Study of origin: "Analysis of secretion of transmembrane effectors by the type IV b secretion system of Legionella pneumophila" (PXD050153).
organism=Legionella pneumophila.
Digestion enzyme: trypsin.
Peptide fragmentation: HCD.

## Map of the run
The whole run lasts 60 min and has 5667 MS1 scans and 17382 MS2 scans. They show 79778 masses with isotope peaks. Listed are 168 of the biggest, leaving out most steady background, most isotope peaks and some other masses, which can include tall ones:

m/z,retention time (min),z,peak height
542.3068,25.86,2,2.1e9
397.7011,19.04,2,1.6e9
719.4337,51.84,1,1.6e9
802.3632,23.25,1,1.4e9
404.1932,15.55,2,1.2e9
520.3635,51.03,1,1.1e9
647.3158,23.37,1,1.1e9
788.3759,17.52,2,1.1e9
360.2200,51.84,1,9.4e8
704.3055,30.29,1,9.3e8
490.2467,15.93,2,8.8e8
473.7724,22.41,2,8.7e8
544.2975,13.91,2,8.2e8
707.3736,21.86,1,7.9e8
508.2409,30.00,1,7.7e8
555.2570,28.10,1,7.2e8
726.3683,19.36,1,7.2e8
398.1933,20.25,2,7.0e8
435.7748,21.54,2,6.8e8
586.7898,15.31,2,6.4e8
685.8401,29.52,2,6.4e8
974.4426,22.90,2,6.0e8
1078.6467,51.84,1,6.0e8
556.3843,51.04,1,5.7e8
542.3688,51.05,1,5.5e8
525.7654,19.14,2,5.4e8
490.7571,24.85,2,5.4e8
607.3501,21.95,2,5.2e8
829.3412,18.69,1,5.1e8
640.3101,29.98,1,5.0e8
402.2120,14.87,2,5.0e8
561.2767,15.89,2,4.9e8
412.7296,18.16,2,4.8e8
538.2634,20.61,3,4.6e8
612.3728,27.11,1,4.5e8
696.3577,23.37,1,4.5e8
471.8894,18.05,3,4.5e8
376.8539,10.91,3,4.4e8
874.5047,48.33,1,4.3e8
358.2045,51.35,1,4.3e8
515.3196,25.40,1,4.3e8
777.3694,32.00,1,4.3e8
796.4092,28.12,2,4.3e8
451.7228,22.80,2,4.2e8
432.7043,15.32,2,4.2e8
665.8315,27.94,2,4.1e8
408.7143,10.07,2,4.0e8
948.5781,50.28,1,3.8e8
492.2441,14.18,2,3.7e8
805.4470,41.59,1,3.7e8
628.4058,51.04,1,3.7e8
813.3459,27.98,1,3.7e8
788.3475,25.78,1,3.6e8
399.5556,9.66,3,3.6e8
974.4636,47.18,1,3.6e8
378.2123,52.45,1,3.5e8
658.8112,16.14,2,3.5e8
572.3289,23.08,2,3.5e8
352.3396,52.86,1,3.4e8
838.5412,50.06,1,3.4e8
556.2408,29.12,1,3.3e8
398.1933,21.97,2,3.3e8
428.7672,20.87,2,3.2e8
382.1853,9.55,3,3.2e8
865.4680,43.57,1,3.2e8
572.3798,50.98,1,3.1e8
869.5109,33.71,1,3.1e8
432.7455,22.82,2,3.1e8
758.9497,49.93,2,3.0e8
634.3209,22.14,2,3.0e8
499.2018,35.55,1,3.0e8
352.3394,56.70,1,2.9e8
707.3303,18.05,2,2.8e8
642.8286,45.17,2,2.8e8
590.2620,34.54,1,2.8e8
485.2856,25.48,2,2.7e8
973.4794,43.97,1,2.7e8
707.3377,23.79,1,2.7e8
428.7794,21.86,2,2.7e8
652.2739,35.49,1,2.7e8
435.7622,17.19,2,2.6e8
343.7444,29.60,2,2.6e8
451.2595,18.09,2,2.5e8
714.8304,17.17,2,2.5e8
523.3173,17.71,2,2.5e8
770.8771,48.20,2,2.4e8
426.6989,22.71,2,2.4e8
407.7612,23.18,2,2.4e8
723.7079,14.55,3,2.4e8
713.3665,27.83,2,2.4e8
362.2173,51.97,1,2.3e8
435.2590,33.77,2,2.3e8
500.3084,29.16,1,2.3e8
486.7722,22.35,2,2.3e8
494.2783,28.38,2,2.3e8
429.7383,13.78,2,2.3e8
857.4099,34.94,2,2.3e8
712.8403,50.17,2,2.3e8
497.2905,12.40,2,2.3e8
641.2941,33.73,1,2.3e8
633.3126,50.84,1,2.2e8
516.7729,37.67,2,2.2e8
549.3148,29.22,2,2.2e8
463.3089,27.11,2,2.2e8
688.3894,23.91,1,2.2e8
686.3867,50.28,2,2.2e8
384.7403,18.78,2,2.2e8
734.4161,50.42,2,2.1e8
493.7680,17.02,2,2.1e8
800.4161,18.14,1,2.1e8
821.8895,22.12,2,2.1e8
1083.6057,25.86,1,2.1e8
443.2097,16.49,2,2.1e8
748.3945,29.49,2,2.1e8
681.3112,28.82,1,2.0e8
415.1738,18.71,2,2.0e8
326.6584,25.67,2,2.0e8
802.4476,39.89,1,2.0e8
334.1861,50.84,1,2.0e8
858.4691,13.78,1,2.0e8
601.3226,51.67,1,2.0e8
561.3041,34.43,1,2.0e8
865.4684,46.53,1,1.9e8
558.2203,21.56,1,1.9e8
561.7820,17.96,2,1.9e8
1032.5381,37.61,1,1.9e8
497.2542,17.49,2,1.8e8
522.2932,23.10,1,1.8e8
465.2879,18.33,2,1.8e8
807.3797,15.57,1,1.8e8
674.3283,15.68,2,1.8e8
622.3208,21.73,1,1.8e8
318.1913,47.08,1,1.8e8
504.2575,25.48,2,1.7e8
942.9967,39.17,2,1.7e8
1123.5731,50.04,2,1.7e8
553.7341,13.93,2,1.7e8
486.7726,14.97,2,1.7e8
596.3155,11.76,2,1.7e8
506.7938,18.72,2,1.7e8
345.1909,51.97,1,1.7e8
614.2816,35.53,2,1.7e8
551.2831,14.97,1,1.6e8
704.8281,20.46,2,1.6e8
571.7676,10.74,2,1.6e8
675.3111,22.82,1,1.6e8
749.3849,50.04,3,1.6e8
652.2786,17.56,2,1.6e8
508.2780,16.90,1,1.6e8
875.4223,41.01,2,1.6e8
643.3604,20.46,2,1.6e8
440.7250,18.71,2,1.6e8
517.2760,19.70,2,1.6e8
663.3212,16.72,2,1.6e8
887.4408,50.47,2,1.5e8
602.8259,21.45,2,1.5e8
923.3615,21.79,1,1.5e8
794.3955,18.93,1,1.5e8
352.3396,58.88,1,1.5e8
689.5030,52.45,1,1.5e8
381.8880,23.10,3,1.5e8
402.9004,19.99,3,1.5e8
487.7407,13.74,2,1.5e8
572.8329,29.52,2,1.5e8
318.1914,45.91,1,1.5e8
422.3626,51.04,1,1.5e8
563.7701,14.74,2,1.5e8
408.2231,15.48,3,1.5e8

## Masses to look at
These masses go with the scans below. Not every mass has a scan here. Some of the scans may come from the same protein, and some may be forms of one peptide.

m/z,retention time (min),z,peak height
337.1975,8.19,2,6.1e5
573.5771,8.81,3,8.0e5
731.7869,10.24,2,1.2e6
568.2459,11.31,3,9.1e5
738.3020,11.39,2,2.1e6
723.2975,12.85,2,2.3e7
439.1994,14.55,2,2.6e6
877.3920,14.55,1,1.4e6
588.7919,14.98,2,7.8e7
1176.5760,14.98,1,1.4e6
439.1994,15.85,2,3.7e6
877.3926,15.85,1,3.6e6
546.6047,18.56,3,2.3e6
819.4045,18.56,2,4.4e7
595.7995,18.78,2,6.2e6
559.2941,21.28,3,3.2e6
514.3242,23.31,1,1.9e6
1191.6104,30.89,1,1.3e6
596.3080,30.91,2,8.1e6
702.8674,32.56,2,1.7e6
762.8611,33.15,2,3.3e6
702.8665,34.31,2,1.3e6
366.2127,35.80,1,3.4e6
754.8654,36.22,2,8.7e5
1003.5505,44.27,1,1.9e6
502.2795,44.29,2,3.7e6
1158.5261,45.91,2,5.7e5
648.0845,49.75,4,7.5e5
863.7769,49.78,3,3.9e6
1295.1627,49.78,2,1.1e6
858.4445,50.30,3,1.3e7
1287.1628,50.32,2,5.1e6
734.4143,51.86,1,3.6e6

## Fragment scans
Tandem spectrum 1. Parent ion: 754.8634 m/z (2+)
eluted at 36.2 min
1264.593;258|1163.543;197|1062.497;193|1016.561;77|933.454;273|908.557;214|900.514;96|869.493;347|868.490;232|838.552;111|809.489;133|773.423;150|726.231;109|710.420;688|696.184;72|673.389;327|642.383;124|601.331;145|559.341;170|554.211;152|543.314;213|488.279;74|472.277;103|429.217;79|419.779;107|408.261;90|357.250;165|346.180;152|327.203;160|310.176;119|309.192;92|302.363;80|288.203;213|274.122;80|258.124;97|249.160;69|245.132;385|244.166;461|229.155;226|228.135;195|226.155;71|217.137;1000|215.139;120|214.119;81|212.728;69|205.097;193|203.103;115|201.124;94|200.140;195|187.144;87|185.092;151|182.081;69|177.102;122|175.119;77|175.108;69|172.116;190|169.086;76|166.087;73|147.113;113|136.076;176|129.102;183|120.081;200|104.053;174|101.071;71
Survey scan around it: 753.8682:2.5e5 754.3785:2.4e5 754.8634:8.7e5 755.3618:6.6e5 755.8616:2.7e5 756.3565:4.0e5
Top candidate: MLTTEC(+57.02)MVADLPK [secure]
Assignments: 147.11 = y1 +K | 244.17 = y2 +P | 357.25 = y3 +L | 472.28 = y4 +D | 543.31 = y5 +A | 642.38 = y6 +V | 773.42 = y7 +M | 933.45 = y8 +C(+57.02) | 1062.50 = y9 +E | 1163.54 = y10 +T | 1264.59 = y11 +T | 245.13 = b2 +ML | 346.18 = b3 +T | 129.10 = y1-18 | 226.16 = y2-18 | 429.22 = b4-18 | 217.14 = a2 | 104.05 = immonium M

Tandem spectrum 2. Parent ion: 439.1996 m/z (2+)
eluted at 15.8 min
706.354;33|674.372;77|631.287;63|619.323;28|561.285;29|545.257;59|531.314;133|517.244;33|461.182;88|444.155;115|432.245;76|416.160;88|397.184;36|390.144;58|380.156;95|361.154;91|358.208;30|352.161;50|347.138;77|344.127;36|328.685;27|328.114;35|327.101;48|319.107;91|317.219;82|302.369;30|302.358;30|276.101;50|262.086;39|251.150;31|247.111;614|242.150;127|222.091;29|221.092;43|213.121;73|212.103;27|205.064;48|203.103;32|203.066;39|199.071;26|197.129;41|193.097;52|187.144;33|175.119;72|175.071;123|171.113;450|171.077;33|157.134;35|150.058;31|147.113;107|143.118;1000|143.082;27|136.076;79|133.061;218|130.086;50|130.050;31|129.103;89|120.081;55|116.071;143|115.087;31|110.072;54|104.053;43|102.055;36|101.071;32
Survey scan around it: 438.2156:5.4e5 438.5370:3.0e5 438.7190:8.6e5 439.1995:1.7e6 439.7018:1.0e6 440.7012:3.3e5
Top candidate: AVAAGM(+15.99)NPM [secure]
Assignments: 150.06 = y1 +M | 247.11 = y2 +P | 361.15 = y3 +N | 171.11 = b2 +AV | 242.15 = b3 +A | 517.24 = b6 +AGM(+15.99) | 631.29 = b7 +N | 344.13 = y3-17 | 143.12 = a2 | 115.09 = int. AA-28 | 143.08 = int. AA | 205.06 = int. GM(+15.99) | 212.10 = int. NP | 262.09 = int. M(+15.99)N | 276.10 = int. AGM(+15.99) | 319.11 = int. GM(+15.99)N | 347.14 = int. AAGM(+15.99) | 390.14 = int. AGM(+15.99)N | 416.16 = int. GM(+15.99)NP | 104.05 = immonium M

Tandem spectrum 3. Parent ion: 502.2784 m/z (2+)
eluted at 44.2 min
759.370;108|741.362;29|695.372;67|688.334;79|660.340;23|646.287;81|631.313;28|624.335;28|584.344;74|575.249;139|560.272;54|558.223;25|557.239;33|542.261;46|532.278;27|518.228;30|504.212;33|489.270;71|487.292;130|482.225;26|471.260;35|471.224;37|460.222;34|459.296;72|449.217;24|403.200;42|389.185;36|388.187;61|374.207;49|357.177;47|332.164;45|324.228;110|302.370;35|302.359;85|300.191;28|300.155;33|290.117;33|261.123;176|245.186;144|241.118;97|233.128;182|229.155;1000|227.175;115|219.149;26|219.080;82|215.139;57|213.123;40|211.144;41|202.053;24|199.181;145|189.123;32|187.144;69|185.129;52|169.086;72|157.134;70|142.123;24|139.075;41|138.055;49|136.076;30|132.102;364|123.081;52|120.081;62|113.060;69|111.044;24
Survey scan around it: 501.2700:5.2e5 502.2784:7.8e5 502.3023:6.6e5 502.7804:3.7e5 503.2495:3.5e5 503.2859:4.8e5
Top candidate: AM(+15.99)LQDIAIL [secure]
Assignments: 132.10 = y1 +L | 245.19 = y2 +I | 219.08 = b2 +AM(+15.99) | 332.16 = b3 +L | 460.22 = b4 +Q | 575.25 = b5 +D | 688.33 = b6 +I | 759.37 = b7 +A | 227.18 = y2-18 | 557.24 = b5-18 | 558.22 = b5-17 | 624.34 = b6-64 | 695.37 = b7-64 | 741.36 = b7-18 | 660.34 = a6 | 300.16 = int. DIA | 357.18 = int. LQD | 389.19 = int. M(+15.99)LQ | 504.21 = int. M(+15.99)LQD

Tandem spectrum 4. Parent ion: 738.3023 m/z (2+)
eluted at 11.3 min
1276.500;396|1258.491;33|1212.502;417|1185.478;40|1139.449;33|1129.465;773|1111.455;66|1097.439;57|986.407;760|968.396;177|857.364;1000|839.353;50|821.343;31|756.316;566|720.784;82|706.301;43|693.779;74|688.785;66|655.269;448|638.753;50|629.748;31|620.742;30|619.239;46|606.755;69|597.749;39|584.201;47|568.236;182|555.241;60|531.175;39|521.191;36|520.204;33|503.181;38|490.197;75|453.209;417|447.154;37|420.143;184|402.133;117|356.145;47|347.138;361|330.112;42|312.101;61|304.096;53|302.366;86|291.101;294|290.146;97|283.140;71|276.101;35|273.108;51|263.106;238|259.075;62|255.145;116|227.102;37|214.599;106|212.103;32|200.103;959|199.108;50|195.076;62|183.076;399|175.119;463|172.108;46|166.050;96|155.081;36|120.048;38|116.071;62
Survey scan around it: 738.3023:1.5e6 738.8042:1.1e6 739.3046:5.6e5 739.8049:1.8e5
Top candidate: AQM(+15.99)E(+14.02)ETTSDYDR [probable]
Assignments: 175.12 = y1 +R | 290.15 = y2 +D | 453.21 = y3 +Y | 568.24 = y4 +D | 655.27 = y5 +S | 756.32 = y6 +T | 857.36 = y7 +T | 986.41 = y8 +E | 1129.47 = y9 +E(+14.02) | 1276.50 = y10 +M(+15.99) | 638.75 = y10^2 | 200.10 = b2 +AQ | 347.14 = b3 +M(+15.99) | 490.20 = b4 +E(+14.02) | 619.24 = b5 +E | 839.35 = y7-18 | 968.40 = y8-18 | 1111.46 = y9-18 | 1212.50 = y10-64 | 1258.49 = y10-18 | 606.76 = y10-64^2 | 629.75 = y10-18^2 | 693.78 = y11-18^2 | 183.08 = b2-17 | 283.14 = b3-64 | 330.11 = b3-17 | 555.24 = b5-64 | 172.11 = a2 | 706.30 = parent-64^2 | 263.11 = int. M(+15.99)E(+14.02)-28 | 273.11 = int. E(+14.02)E | 276.10 = int. QM(+15.99) | 291.10 = int. M(+15.99)E(+14.02) | 402.13 = int. M(+15.99)E(+14.02)E-18 | 420.14 = int. M(+15.99)E(+14.02)E | 521.19 = int. M(+15.99)E(+14.02)ET

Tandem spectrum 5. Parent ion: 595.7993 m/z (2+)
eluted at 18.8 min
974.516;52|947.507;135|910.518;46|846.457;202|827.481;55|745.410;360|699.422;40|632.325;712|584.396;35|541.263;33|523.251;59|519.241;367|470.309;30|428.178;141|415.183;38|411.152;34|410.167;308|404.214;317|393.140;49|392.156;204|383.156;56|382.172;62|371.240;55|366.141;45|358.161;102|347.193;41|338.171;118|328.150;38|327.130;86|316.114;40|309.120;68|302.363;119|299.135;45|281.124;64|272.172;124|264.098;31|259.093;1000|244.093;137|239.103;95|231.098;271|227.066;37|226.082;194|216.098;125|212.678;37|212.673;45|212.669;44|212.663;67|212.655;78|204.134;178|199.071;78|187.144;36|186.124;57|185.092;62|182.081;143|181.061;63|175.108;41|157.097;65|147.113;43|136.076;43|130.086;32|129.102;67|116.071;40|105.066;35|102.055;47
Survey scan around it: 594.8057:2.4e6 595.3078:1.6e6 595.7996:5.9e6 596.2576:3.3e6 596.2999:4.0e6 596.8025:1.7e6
Top candidate: ENTTIIDGE(+14.02)GK [probable]
Assignments: 147.11 = y1 +K | 204.13 = y2 +G | 347.19 = y3 +E(+14.02) | 404.21 = y4 +G | 519.24 = y5 +D | 632.33 = y6 +I | 745.41 = y7 +I | 846.46 = y8 +T | 947.51 = y9 +T | 244.09 = b2 +EN | 129.10 = y1-18 | 130.09 = y1-17 | 186.12 = y2-18 | 226.08 = b2-18 | 227.07 = b2-17 | 327.13 = b3-18 | 428.18 = b4-18 | 541.26 = b5-18 | 102.06 = a1 | 216.10 = a2 | 316.11 = int. DGE(+14.02)

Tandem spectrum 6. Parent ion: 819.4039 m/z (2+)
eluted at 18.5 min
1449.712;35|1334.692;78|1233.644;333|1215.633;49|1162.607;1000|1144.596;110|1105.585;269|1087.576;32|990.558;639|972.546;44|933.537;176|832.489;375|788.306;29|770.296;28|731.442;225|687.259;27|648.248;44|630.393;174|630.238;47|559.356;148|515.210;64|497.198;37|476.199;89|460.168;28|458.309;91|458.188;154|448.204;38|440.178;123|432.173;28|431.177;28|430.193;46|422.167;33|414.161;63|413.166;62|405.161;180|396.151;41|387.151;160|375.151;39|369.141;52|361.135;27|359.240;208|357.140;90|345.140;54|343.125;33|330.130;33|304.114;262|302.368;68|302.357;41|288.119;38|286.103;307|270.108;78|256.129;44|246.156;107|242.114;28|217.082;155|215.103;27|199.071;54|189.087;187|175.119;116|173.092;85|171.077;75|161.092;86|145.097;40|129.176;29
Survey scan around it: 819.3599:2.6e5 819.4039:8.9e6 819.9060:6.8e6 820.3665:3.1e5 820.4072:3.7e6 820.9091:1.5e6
Top candidate: TSDTAGDGTTTATVLAR [secure]
Assignments: 175.12 = y1 +R | 246.16 = y2 +A | 359.24 = y3 +L | 458.31 = y4 +V | 559.36 = y5 +T | 630.39 = y6 +A | 731.44 = y7 +T | 832.49 = y8 +T | 933.54 = y9 +T | 990.56 = y10 +G | 1105.59 = y11 +D | 1162.61 = y12 +G | 1233.64 = y13 +A | 1334.69 = y14 +T | 1449.71 = y15 +D | 189.09 = b2 +TS | 304.11 = b3 +D | 405.16 = b4 +T | 476.20 = b5 +A | 648.25 = b7 +GD | 972.55 = y10-18 | 1087.58 = y11-18 | 1144.60 = y12-18 | 1215.63 = y13-18 | 171.08 = b2-18 | 286.10 = b3-18 | 387.15 = b4-18 | 458.19 = b5-18 | 515.21 = b6-18 | 630.24 = b7-18 | 687.26 = b8-18 | 788.31 = b9-18 | 161.09 = a2 | 448.20 = a5 | 145.10 = int. TA-28 | 173.09 = int. TA | 199.07 = int. DT-18 | 217.08 = int. DT | 270.11 = int. DTA-18 | 288.12 = int. DTA | 345.14 = int. DTAG | 375.15 = int. SDTA

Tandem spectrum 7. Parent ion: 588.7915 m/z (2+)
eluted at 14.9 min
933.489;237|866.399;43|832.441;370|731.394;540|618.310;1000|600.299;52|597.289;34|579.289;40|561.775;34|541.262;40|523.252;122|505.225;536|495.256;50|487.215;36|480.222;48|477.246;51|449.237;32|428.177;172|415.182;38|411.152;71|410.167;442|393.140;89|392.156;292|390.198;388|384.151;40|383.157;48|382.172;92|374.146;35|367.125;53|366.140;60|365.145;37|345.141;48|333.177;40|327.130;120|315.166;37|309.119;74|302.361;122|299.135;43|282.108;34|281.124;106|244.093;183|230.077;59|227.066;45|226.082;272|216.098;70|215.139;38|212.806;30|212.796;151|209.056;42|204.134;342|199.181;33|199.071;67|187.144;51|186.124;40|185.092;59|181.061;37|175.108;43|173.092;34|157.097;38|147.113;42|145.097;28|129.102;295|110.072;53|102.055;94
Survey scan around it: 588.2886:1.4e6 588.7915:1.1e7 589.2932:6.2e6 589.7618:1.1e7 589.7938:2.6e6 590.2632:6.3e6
Against scan 5, the neutral mass is about 14.02 Da lighter. The peaks in common include scan 5's b2, y1 and y2. Moved by the same mass: that scan's y3 to 333.18, y4 to 390.20, y5 to 505.23, y6 to 618.31, y7 to 731.39.
Top candidate: ENTTIIDGEGK [secure]
Assignments: 147.11 = y1 +K | 204.13 = y2 +G | 333.18 = y3 +E | 390.20 = y4 +G | 505.23 = y5 +D | 618.31 = y6 +I | 731.39 = y7 +I | 832.44 = y8 +T | 933.49 = y9 +T | 244.09 = b2 +EN | 345.14 = b3 +T | 129.10 = y1-18 | 186.12 = y2-18 | 315.17 = y3-18 | 487.22 = y5-18 | 600.30 = y6-18 | 226.08 = b2-18 | 227.07 = b2-17 | 327.13 = b3-18 | 428.18 = b4-18 | 541.26 = b5-18 | 102.06 = a1 | 216.10 = a2 | 187.14 = int. TI-28 | 215.14 = int. TI | 415.18 = int. IDGE

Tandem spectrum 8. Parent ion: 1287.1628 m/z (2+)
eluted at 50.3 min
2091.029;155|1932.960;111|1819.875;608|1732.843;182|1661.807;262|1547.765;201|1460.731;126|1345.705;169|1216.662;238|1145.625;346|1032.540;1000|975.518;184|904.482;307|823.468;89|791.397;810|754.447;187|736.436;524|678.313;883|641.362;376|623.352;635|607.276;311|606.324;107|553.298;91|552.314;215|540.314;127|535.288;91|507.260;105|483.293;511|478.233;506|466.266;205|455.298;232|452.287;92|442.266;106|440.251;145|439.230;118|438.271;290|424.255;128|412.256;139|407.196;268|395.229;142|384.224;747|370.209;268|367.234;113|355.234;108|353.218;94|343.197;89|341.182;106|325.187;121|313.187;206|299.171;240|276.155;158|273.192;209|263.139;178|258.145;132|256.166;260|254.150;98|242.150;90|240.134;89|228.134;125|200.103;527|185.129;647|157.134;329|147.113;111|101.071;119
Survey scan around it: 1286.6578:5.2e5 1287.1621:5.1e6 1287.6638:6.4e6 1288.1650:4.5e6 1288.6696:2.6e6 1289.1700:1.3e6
Top candidate: AIAQVGTISANSDEAIGAIIAEAMEK [secure]
Assignments: 147.11 = y1 +K | 276.16 = y2 +E | 407.20 = y3 +M | 478.23 = y4 +A | 607.28 = y5 +E | 678.31 = y6 +A | 791.40 = y7 +I | 904.48 = y8 +I | 975.52 = y9 +A | 1032.54 = y10 +G | 1145.63 = y11 +I | 1216.66 = y12 +A | 1345.71 = y13 +E | 1460.73 = y14 +D | 1547.77 = y15 +S | 1661.81 = y16 +N | 1732.84 = y17 +A | 1819.88 = y18 +S | 1932.96 = y19 +I | 2091.03 = y21 +GT | 185.13 = b2 +AI | 256.17 = b3 +A | 384.22 = b4 +Q | 483.29 = b5 +V | 540.31 = b6 +G | 641.36 = b7 +T | 754.45 = b8 +I | 258.15 = y2-18 | 466.27 = b5-17 | 623.35 = b7-18 | 736.44 = b8-18 | 823.47 = b9-18 | 157.13 = a2 | 455.30 = a5 | 200.10 = int. AQ | 228.13 = int. QV | 242.15 = int. AIG | 299.17 = int. AQV | 313.19 = int. IAQ | 355.23 = int. IGAI | 412.26 = int. IAQV | 101.07 = immonium Q

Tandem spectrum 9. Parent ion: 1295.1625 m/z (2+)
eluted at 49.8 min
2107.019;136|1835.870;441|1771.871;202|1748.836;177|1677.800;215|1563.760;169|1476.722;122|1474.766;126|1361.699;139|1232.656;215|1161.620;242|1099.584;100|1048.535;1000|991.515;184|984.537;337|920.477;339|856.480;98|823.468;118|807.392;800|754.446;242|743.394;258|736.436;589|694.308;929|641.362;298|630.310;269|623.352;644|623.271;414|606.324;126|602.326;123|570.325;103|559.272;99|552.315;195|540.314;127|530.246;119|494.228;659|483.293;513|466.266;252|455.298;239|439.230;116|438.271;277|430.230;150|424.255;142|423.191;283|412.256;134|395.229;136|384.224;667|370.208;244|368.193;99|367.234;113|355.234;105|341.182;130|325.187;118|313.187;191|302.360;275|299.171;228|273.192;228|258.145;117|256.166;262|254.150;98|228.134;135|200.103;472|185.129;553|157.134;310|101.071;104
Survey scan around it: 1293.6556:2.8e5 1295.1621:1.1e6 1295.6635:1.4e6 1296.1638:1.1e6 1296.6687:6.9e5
Compared with scan 8, this peptide measures about 16.00 Da heavier. Shared peaks include scan 8's b2, b3, b4, b5, b6, b7 and b8. Shifted by that mass: scan 8's y3 to 423.19, y4 to 494.23, y5 to 623.27, y6 to 694.31, y7 to 807.39.
Top candidate: AIAQVGTISANSDEAIGAIIAEAM(+15.99)EK [secure]
Assignments: 423.19 = y3 +M(+15.99)EK | 494.23 = y4 +A | 623.27 = y5 +E | 694.31 = y6 +A | 807.39 = y7 +I | 920.48 = y8 +I | 991.52 = y9 +A | 1048.54 = y10 +G | 1161.62 = y11 +I | 1232.66 = y12 +A | 1361.70 = y13 +E | 1476.72 = y14 +D | 1563.76 = y15 +S | 1677.80 = y16 +N | 1748.84 = y17 +A | 1835.87 = y18 +S | 2107.02 = y21 +GTI | 185.13 = b2 +AI | 256.17 = b3 +A | 384.22 = b4 +Q | 483.29 = b5 +V | 540.31 = b6 +G | 641.36 = b7 +T | 754.45 = b8 +I | 258.15 = y2-18 | 430.23 = y4-64 | 559.27 = y5-64 | 630.31 = y6-64 | 743.39 = y7-64 | 856.48 = y8-64 | 984.54 = y10-64 | 1771.87 = y18-64 | 466.27 = b5-17 | 623.35 = b7-18 | 736.44 = b8-18 | 823.47 = b9-18 | 157.13 = a2 | 455.30 = a5 | 200.10 = int. AQ | 228.13 = int. QV | 299.17 = int. AQV | 313.19 = int. IAQ | 355.23 = int. IGAI | 412.26 = int. IAQV | 101.07 = immonium Q

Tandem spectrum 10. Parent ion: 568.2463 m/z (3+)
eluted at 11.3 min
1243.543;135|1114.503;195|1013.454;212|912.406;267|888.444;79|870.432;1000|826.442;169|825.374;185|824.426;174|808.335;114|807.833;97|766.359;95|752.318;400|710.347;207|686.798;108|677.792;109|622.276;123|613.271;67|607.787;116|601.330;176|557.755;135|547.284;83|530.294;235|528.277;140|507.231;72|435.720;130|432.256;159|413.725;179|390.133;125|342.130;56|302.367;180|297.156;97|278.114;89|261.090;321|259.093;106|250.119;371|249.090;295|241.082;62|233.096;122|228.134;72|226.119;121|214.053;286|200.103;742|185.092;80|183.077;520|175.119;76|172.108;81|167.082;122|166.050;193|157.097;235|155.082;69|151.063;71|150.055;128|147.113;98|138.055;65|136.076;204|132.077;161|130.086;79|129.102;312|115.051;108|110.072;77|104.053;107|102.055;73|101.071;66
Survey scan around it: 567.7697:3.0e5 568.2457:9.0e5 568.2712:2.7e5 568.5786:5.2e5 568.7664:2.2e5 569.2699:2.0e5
Top candidate: AQMEETTSDYDREK [secure]
Assignments: 147.11 = y1 +K | 432.26 = y3 +RE | 547.28 = y4 +D | 710.35 = y5 +Y | 825.37 = y6 +D | 912.41 = y7 +S | 1013.45 = y8 +T | 507.23 = y8^2 | 1114.50 = y9 +T | 557.76 = y9^2 | 1243.54 = y10 +E | 622.28 = y10^2 | 686.80 = y11^2 +E | 752.32 = y12^2 +M | 200.10 = b2 +AQ | 129.10 = y1-18 | 130.09 = y1-17 | 613.27 = y10-18^2 | 677.79 = y11-18^2 | 807.83 = y13-17^2 | 183.08 = b2-17 | 172.11 = a2 | 233.10 = int. ME-28 | 241.08 = int. EE-18 | 259.09 = int. EE | 261.09 = int. ME | 390.13 = int. MEE | 101.07 = immonium Q | 102.06 = immonium E | 104.05 = immonium M | 136.08 = immonium Y | 808.34 = y13-17^2 iso1

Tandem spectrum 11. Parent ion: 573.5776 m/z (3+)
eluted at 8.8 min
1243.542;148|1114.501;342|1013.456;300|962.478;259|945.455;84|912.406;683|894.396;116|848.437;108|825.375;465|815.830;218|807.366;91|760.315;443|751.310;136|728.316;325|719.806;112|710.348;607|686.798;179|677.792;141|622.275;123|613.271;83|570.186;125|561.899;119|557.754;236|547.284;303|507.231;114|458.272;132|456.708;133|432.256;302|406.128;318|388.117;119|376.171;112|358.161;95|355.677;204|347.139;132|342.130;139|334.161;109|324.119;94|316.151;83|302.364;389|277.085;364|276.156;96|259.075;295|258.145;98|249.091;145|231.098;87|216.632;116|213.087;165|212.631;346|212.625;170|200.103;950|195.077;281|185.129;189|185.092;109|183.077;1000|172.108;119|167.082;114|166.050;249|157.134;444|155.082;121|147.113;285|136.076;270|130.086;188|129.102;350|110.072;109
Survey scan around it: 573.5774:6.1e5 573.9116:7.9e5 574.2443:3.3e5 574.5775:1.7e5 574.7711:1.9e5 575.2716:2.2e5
Compared with scan 10, this peptide measures about 15.99 Da heavier. Recurring here: that scan's y7, y8, y8^2, y9, y9^2, y10, y10^2 and y11^2. Shifted by that mass, divided by the ion's charge: that scan's y12^2 to 760.32.
Top candidate: AQM(+15.99)EETTSDYDREK [secure]
Assignments: 147.11 = y1 +K | 276.16 = y2 +E | 432.26 = y3 +R | 216.63 = y3^2 | 547.28 = y4 +D | 710.35 = y5 +Y | 355.68 = y5^2 | 825.38 = y6 +D | 912.41 = y7 +S | 456.71 = y7^2 | 1013.46 = y8 +T | 507.23 = y8^2 | 1114.50 = y9 +T | 557.75 = y9^2 | 1243.54 = y10 +E | 622.28 = y10^2 | 686.80 = y11^2 +E | 760.32 = y12^2 +M(+15.99) | 200.10 = b2 +AQ | 347.14 = b3 +M(+15.99) | 129.10 = y1-18 | 130.09 = y1-17 | 258.15 = y2-18 | 807.37 = y6-18 | 894.40 = y7-18 | 613.27 = y10-18^2 | 677.79 = y11-18^2 | 728.32 = y12-64^2 | 751.31 = y12-18^2 | 815.83 = y13-17^2 | 183.08 = b2-17 | 172.11 = a2 | 213.09 = int. ET-18 | 231.10 = int. ET | 249.09 = int. M(+15.99)E-28 | 259.08 = int. M(+15.99)E-18 | 277.09 = int. M(+15.99)E | 388.12 = int. M(+15.99)EE-18 | 406.13 = int. M(+15.99)EE | 136.08 = immonium Y

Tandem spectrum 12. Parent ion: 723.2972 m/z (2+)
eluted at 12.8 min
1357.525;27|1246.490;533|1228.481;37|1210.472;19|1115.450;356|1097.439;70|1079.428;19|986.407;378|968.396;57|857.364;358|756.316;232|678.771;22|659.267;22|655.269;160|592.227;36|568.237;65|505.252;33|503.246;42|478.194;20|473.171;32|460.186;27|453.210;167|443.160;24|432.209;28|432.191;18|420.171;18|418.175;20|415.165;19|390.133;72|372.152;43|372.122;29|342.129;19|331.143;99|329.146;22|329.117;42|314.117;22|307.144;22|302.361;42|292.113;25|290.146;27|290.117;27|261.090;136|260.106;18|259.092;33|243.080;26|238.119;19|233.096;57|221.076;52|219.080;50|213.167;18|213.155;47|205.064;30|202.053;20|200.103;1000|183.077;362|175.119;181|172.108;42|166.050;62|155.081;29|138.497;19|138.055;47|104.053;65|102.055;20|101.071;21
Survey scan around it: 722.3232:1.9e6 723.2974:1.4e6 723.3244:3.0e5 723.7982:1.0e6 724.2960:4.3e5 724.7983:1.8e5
Against scan 10, the neutral mass is about 257.14 Da lighter. Recurring here: scan 10's b2. Shifted by that mass: scan 10's y3 to 175.12 (y1 here), y4 to 290.15 (y2 here), y5 to 453.21 (y3 here), y6 to 568.24 (y4 here), y7 to 655.27 (y5 here).
Top candidate: AQMEETTSDYDR [secure]
Assignments: 175.12 = y1 +R | 290.15 = y2 +D | 453.21 = y3 +Y | 568.24 = y4 +D | 655.27 = y5 +S | 756.32 = y6 +T | 857.36 = y7 +T | 986.41 = y8 +E | 1115.45 = y9 +E | 1246.49 = y10 +M | 200.10 = b2 +AQ | 331.14 = b3 +M | 460.19 = b4 +E | 968.40 = y8-18 | 1097.44 = y9-18 | 1228.48 = y10-18 | 1357.53 = y11-17 | 678.77 = y11-18^2 | 183.08 = b2-17 | 314.12 = b3-17 | 443.16 = b4-17 | 172.11 = a2 | 432.19 = a4 | 233.10 = int. ME-28 | 243.08 = int. ME-18 | 259.09 = int. EE | 260.11 = int. QM | 261.09 = int. ME | 372.12 = int. MEE-18 | 390.13 = int. MEE | 101.07 = immonium Q | 102.06 = immonium E | 104.05 = immonium M

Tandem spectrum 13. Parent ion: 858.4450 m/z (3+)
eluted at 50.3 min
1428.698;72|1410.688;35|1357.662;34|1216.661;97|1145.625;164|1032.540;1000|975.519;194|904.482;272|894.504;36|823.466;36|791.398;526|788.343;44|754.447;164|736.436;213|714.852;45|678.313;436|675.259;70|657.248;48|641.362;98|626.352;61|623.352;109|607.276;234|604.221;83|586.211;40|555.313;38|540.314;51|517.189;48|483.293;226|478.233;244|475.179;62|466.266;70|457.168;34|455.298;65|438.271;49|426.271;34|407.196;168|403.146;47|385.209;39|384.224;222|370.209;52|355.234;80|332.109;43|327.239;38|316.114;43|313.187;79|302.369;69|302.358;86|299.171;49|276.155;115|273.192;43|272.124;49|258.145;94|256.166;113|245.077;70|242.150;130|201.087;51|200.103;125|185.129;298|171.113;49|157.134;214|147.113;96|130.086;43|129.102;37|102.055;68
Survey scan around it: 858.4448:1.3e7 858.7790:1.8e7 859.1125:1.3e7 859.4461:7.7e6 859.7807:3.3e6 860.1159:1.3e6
The same neutral mass as scan 8, at another charge and at about the same time. Recurring here: that scan's y5, y6, y7, y8, y9, y10, y11 and y12.
Top candidate: AIAQVGTISANSDEAIGAIIAEAMEK [secure]
Assignments: 147.11 = y1 +K | 276.16 = y2 +E | 407.20 = y3 +M | 478.23 = y4 +A | 607.28 = y5 +E | 678.31 = y6 +A | 791.40 = y7 +I | 904.48 = y8 +I | 975.52 = y9 +A | 1032.54 = y10 +G | 1145.63 = y11 +I | 1216.66 = y12 +A | 185.13 = b2 +AI | 256.17 = b3 +A | 384.22 = b4 +Q | 483.29 = b5 +V | 540.31 = b6 +G | 641.36 = b7 +T | 754.45 = b8 +I | 1357.66 = b14 | 1428.70 = b15 +A | 129.10 = y1-18 | 130.09 = y1-17 | 258.15 = y2-18 | 466.27 = b5-17 | 623.35 = b7-18 | 736.44 = b8-18 | 823.47 = b9-18 | 894.50 = b10-18 | 1410.69 = b15-18 | 157.13 = a2 | 455.30 = a5 | 171.11 = int. IG | 200.10 = int. AQ | 201.09 = int. EA | 242.15 = int. AIG | 245.08 = int. DE | 272.12 = int. AEA | 299.17 = int. AQV | 313.19 = int. IAQ | 316.11 = int. DEA | 332.11 = int. SDE | 355.23 = int. IGAI | 385.21 = int. IAEA | 403.15 = int. SDEA | 102.06 = immonium E

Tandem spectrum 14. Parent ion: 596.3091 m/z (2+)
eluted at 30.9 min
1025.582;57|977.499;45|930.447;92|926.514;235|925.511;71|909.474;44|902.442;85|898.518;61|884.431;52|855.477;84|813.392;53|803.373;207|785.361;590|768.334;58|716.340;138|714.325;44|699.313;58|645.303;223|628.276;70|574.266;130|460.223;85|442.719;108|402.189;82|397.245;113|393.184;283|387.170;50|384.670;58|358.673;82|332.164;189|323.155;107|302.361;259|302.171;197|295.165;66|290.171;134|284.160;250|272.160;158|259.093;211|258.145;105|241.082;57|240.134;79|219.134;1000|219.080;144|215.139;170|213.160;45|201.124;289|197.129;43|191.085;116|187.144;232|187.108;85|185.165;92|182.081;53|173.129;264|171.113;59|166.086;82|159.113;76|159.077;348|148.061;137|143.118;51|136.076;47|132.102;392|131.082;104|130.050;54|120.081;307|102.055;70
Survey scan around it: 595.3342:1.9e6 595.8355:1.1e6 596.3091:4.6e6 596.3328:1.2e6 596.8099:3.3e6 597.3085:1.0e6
Top candidate: M(+15.99)ALQNAASVASL [secure]
Assignments: 132.10 = y1 +L | 219.13 = y2 +S | 290.17 = y3 +A | 219.08 = b2 +M(+15.99)A | 332.16 = b3 +L | 460.22 = b4 +Q | 574.27 = b5 +N | 645.30 = b6 +A | 716.34 = b7 +A | 803.37 = b8 +S | 902.44 = b9 +V | 201.12 = y2-18 | 272.16 = y3-18 | 628.28 = b6-17 | 699.31 = b7-17 | 785.36 = b8-18 | 884.43 = b9-18 | 909.47 = b10-64 | 191.09 = a2 | 131.08 = int. AS-28 | 143.12 = int. VA-28 | 159.08 = int. AS | 159.11 = int. SV-28 | 171.11 = int. VA | 187.11 = int. SV | 240.13 = int. ASV-18 | 258.15 = int. ASV

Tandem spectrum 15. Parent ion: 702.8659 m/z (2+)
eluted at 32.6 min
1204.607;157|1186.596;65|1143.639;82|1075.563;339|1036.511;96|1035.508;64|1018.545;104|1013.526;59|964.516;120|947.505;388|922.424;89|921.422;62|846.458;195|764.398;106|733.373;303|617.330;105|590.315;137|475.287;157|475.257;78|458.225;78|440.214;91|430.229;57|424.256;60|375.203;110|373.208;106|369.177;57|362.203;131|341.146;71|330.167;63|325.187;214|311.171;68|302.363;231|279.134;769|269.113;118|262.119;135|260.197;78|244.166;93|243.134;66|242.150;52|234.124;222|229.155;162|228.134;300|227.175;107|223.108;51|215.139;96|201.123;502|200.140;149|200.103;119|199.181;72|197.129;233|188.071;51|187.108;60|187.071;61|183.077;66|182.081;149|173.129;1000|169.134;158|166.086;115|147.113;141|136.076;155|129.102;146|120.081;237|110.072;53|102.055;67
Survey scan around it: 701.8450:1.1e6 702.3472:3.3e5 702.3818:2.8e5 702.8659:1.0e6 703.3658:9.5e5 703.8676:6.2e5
Top candidate: SLEGATLE(+14.02)DLGSAK [probable]
Assignments: 147.11 = y1 +K | 362.20 = y4 +GSA | 475.29 = y5 +L | 590.32 = y6 +D | 733.37 = y7 +E(+14.02) | 846.46 = y8 +L | 947.51 = y9 +T | 1018.55 = y10 +A | 1075.56 = y11 +G | 1204.61 = y12 +E | 201.12 = b2 +SL | 330.17 = b3 +E | 458.23 = b5 +GA | 129.10 = y1-18 | 200.14 = y2-18 | 1186.60 = y12-18 | 369.18 = b4-18 | 440.21 = b5-18 | 173.13 = a2 | 430.23 = a5 | 102.06 = immonium E

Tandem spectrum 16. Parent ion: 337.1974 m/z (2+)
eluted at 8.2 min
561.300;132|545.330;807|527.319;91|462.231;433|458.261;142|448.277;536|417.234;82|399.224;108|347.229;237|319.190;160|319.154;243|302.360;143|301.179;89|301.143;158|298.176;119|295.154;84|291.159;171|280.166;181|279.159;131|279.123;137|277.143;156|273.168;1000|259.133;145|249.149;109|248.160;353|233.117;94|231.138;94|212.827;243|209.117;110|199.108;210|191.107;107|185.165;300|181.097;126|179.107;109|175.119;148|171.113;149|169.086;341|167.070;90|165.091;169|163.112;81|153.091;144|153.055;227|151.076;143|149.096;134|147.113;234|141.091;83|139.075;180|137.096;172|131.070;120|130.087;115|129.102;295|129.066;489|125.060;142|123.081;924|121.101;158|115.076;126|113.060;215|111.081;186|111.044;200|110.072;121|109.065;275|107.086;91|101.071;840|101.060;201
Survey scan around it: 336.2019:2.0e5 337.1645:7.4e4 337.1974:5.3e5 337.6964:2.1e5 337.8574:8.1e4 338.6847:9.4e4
Top candidate: GAPTVTK [secure]
Assignments: 147.11 = y1 +K | 248.16 = y2 +T | 347.23 = y3 +V | 448.28 = y4 +T | 545.33 = y5 +P | 273.17 = y5^2 | 129.07 = b2 +GA | 129.10 = y1-18 | 130.09 = y1-17 | 527.32 = y5-18 | 101.07 = a2 | 280.17 = int. PTV-18 | 298.18 = int. PTV | 399.22 = int. PTVT

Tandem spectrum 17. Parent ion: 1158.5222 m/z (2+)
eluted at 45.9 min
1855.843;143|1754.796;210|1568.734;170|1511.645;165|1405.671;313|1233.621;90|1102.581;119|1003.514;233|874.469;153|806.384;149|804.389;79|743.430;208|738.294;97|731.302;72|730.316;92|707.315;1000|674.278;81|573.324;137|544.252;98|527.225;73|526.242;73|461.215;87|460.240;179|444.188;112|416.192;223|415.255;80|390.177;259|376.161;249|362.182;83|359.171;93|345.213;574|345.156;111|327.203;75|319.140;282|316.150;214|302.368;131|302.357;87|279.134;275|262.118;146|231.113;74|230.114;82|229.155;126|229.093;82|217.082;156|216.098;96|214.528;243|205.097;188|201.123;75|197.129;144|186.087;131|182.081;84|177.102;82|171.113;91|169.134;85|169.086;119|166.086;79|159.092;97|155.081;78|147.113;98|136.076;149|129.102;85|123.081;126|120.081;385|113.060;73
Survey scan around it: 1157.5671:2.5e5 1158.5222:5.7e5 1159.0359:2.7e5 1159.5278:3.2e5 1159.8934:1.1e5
Top candidate: GFNAATGEYGDMVEMGILDPTK [probable]
Assignments: 147.11 = y1 +K | 345.21 = y3 +PT | 460.24 = y4 +D | 573.32 = y5 +L | 743.43 = y7 +GI | 874.47 = y8 +M | 1003.51 = y9 +E | 1102.58 = y10 +V | 1233.62 = y11 +M | 1405.67 = y13 +GD | 1568.73 = y14 +Y | 1754.80 = y16 +GE | 1855.84 = y17 +T | 205.10 = b2 +GF | 319.14 = b3 +N | 390.18 = b4 +A | 461.22 = b5 +A | 129.10 = y1-18 | 327.20 = y3-18 | 444.19 = b5-17 | 544.25 = b6-18 | 730.32 = b8-18 | 731.30 = b8-17 | 177.10 = a2 | 362.18 = a4 | 171.11 = int. GI | 186.09 = int. NA | 230.11 = int. ATG | 262.12 = int. FN | 120.08 = immonium F | 136.08 = immonium Y

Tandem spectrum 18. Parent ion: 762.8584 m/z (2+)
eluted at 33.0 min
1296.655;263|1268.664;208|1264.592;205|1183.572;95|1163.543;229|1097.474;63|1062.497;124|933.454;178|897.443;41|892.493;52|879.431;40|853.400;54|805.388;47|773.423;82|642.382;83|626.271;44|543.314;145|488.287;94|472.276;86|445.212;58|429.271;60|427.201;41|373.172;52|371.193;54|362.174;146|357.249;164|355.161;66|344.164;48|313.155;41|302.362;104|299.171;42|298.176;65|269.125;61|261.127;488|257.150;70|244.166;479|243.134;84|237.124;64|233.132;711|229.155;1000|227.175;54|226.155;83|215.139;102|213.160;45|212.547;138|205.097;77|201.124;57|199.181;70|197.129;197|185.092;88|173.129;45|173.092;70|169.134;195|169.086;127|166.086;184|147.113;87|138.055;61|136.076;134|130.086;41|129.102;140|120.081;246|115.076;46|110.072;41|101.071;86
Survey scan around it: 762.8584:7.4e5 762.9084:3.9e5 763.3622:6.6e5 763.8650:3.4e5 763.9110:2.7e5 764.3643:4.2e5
Relative to scan 1, the neutral mass is about 15.99 Da heavier. Recurring here: scan 1's y4, y5, y6, y7, y8, y9, y10 and y11. Moved by the same mass: scan 1's b2 to 261.13, b3 to 362.17.
Top candidate: M(+15.99)LTTEC(+57.02)MVADLPK [secure]
Assignments: 147.11 = y1 +K | 244.17 = y2 +P | 357.25 = y3 +L | 472.28 = y4 +D | 543.31 = y5 +A | 642.38 = y6 +V | 773.42 = y7 +M | 933.45 = y8 +C(+57.02) | 1062.50 = y9 +E | 1163.54 = y10 +T | 1264.59 = y11 +T | 261.13 = b2 +M(+15.99)L | 362.17 = b3 +T | 129.10 = y1-18 | 130.09 = y1-17 | 226.16 = y2-18 | 197.13 = b2-64 | 298.18 = b3-64 | 344.16 = b3-18 | 445.21 = b4-18 | 233.13 = a2

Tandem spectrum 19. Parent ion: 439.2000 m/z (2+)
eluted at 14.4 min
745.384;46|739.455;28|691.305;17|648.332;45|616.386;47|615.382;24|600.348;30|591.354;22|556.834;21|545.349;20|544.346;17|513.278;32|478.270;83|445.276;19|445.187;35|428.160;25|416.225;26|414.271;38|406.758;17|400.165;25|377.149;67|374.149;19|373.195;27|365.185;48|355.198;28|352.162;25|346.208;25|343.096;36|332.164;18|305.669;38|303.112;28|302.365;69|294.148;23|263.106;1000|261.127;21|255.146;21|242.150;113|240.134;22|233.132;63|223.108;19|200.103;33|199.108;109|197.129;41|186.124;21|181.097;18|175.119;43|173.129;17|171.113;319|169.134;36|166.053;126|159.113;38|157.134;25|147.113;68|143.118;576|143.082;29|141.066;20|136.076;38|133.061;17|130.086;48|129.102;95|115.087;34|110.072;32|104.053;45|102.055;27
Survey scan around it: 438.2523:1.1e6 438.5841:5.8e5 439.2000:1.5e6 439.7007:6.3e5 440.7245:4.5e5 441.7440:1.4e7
Top candidate: AVAAGMNPM(+15.99) [secure]
Assignments: 166.05 = y1 +M(+15.99) | 263.11 = y2 +P | 377.15 = y3 +N | 171.11 = b2 +AV | 242.15 = b3 +A | 102.06 = y1-64 | 199.11 = y2-64 | 143.12 = a2 | 115.09 = int. AA-28 | 143.08 = int. AA | 200.10 = int. AAG | 303.11 = int. GMN | 374.15 = int. AGMN | 400.17 = int. GMNP | 104.05 = immonium M

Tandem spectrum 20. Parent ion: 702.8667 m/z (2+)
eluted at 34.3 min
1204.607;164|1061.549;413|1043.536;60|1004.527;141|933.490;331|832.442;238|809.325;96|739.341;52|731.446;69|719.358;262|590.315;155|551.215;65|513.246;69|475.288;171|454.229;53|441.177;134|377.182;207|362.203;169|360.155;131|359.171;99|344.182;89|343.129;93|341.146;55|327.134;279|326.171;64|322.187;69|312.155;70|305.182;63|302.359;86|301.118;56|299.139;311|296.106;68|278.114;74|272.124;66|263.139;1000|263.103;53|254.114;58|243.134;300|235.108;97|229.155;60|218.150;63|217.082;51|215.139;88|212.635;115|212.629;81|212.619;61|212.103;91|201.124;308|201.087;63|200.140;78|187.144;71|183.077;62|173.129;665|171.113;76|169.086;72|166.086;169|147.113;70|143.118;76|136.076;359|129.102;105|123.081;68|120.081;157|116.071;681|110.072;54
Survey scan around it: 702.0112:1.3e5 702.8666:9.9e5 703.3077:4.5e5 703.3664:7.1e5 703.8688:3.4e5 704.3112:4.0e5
Same precursor as scan 15, but 2 min later. A modification may sit on another residue here, which would move the fragments between the two sites. The peaks in common include that scan's b2, y1, y4, y5, y6 and y12.
Top candidate: SLE(+14.02)GATLEDLGSAK [probable]
Assignments: 147.11 = y1 +K | 218.15 = y2 +A | 305.18 = y3 +S | 362.20 = y4 +G | 475.29 = y5 +L | 590.32 = y6 +D | 719.36 = y7 +E | 832.44 = y8 +L | 933.49 = y9 +T | 1004.53 = y10 +A | 1061.55 = y11 +G | 1204.61 = y12 +E(+14.02) | 201.12 = b2 +SL | 344.18 = b3 +E(+14.02) | 1043.54 = b10 | 129.10 = y1-18 | 200.14 = y2-18 | 326.17 = b3-18 | 454.23 = b5-18 | 173.13 = a2 | 254.11 = int. E(+14.02)GA-18 | 272.12 = int. E(+14.02)GA

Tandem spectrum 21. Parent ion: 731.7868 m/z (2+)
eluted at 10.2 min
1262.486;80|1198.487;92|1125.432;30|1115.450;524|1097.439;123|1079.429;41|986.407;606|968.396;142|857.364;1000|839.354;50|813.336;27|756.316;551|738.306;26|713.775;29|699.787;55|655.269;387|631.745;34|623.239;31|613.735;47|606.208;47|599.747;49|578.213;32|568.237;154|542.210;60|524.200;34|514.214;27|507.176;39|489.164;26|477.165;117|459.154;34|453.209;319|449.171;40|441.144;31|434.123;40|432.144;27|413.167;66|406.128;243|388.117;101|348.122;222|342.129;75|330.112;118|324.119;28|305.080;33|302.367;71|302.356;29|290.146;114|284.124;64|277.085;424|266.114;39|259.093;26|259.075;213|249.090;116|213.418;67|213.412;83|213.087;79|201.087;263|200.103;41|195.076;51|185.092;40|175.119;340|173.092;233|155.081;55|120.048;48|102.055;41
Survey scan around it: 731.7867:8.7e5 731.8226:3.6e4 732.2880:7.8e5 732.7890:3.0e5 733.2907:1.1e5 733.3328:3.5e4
Relative to scan 4, the neutral mass is about 13.03 Da lighter. Shared peaks include that scan's y1, y2, y3, y4, y5, y6, y7 and y8. Moved by the same mass: that scan's b4 to 477.17, b5 to 606.21.
Top candidate: AQ(+0.98)M(+15.99)EETTSDYDR [secure]
Assignments: 175.12 = y1 +R | 290.15 = y2 +D | 453.21 = y3 +Y | 568.24 = y4 +D | 655.27 = y5 +S | 756.32 = y6 +T | 857.36 = y7 +T | 986.41 = y8 +E | 1115.45 = y9 +E | 1262.49 = y10 +M(+15.99) | 631.75 = y10^2 | 201.09 = b2 +AQ(+0.98) | 348.12 = b3 +M(+15.99) | 477.17 = b4 +E | 606.21 = b5 +E | 738.31 = y6-18 | 839.35 = y7-18 | 968.40 = y8-18 | 1097.44 = y9-18 | 1198.49 = y10-64 | 599.75 = y10-64^2 | 623.24 = y10-17^2 | 284.12 = b3-64 | 330.11 = b3-18 | 413.17 = b4-64 | 459.15 = b4-18 | 542.21 = b5-64 | 173.09 = a2 | 449.17 = a4 | 578.21 = a5 | 699.79 = parent-64^2 | 249.09 = int. Q(+0.98)M(+15.99)-28 | 259.09 = int. EE | 277.09 = int. Q(+0.98)M(+15.99) | 388.12 = int. Q(+0.98)M(+15.99)E-18 | 406.13 = int. Q(+0.98)M(+15.99)E | 507.18 = int. M(+15.99)EET | 102.06 = immonium E

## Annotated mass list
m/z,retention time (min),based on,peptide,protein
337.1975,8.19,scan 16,GAPTVTK,groEL
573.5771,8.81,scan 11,AQM(+15.99)EETTSDYDREK,groEL
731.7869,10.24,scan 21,AQ(+0.98)M(+15.99)EETTSDYDR,groEL
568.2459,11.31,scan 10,AQMEETTSDYDREK,groEL
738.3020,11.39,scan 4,AQM(+15.99)E(+14.02)ETTSDYDR,groEL
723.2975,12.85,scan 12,AQMEETTSDYDR,groEL
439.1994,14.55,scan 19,AVAAGMNPM(+15.99),groEL
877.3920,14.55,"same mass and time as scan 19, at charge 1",AVAAGMNPM(+15.99),groEL
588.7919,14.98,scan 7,ENTTIIDGEGK,groEL
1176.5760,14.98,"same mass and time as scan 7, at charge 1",ENTTIIDGEGK,groEL
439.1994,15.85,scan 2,AVAAGM(+15.99)NPM,groEL
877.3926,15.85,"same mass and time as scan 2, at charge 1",AVAAGM(+15.99)NPM,groEL
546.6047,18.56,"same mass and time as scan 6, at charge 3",TSDTAGDGTTTATVLAR,groEL
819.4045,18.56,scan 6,TSDTAGDGTTTATVLAR,groEL
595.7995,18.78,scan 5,ENTTIIDGE(+14.02)GK,groEL
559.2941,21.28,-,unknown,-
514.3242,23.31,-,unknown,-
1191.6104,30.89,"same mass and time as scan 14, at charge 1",M(+15.99)ALQNAASVASL,groEL
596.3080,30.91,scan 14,M(+15.99)ALQNAASVASL,groEL
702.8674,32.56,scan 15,SLEGATLE(+14.02)DLGSAK,groEL
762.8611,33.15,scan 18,M(+15.99)LTTEC(+57.02)MVADLPK,groEL
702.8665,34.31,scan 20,SLE(+14.02)GATLEDLGSAK,groEL
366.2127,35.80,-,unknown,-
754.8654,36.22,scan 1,MLTTEC(+57.02)MVADLPK,groEL
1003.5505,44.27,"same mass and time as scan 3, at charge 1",AM(+15.99)LQDIAIL,groEL
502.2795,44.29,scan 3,AM(+15.99)LQDIAIL,groEL
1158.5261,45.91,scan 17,GFNAATGEYGDMVEMGILDPTK,groEL
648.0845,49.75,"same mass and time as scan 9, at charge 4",AIAQVGTISANSDEAIGAIIAEAM(+15.99)EK,groEL
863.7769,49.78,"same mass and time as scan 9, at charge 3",AIAQVGTISANSDEAIGAIIAEAM(+15.99)EK,groEL
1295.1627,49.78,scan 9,AIAQVGTISANSDEAIGAIIAEAM(+15.99)EK,groEL
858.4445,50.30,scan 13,AIAQVGTISANSDEAIGAIIAEAMEK,groEL
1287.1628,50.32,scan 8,AIAQVGTISANSDEAIGAIIAEAMEK,groEL
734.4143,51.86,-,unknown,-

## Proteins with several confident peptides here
- Scans 1, 2, 3, 4, 5, 6, 7, 8, 9, 10, 11, 12, 13, 14, 15, 16, 17, 18, 19, 20 and 21: 12 peptides of Chaperonin GroEL (groEL, Q5ZXP3). These scans cover residues 44-50, 80-96, 105-113, 142-167, 286-294, 307-320, 327-337, 350-363, 476-497 and 501-525 of its 548 residues.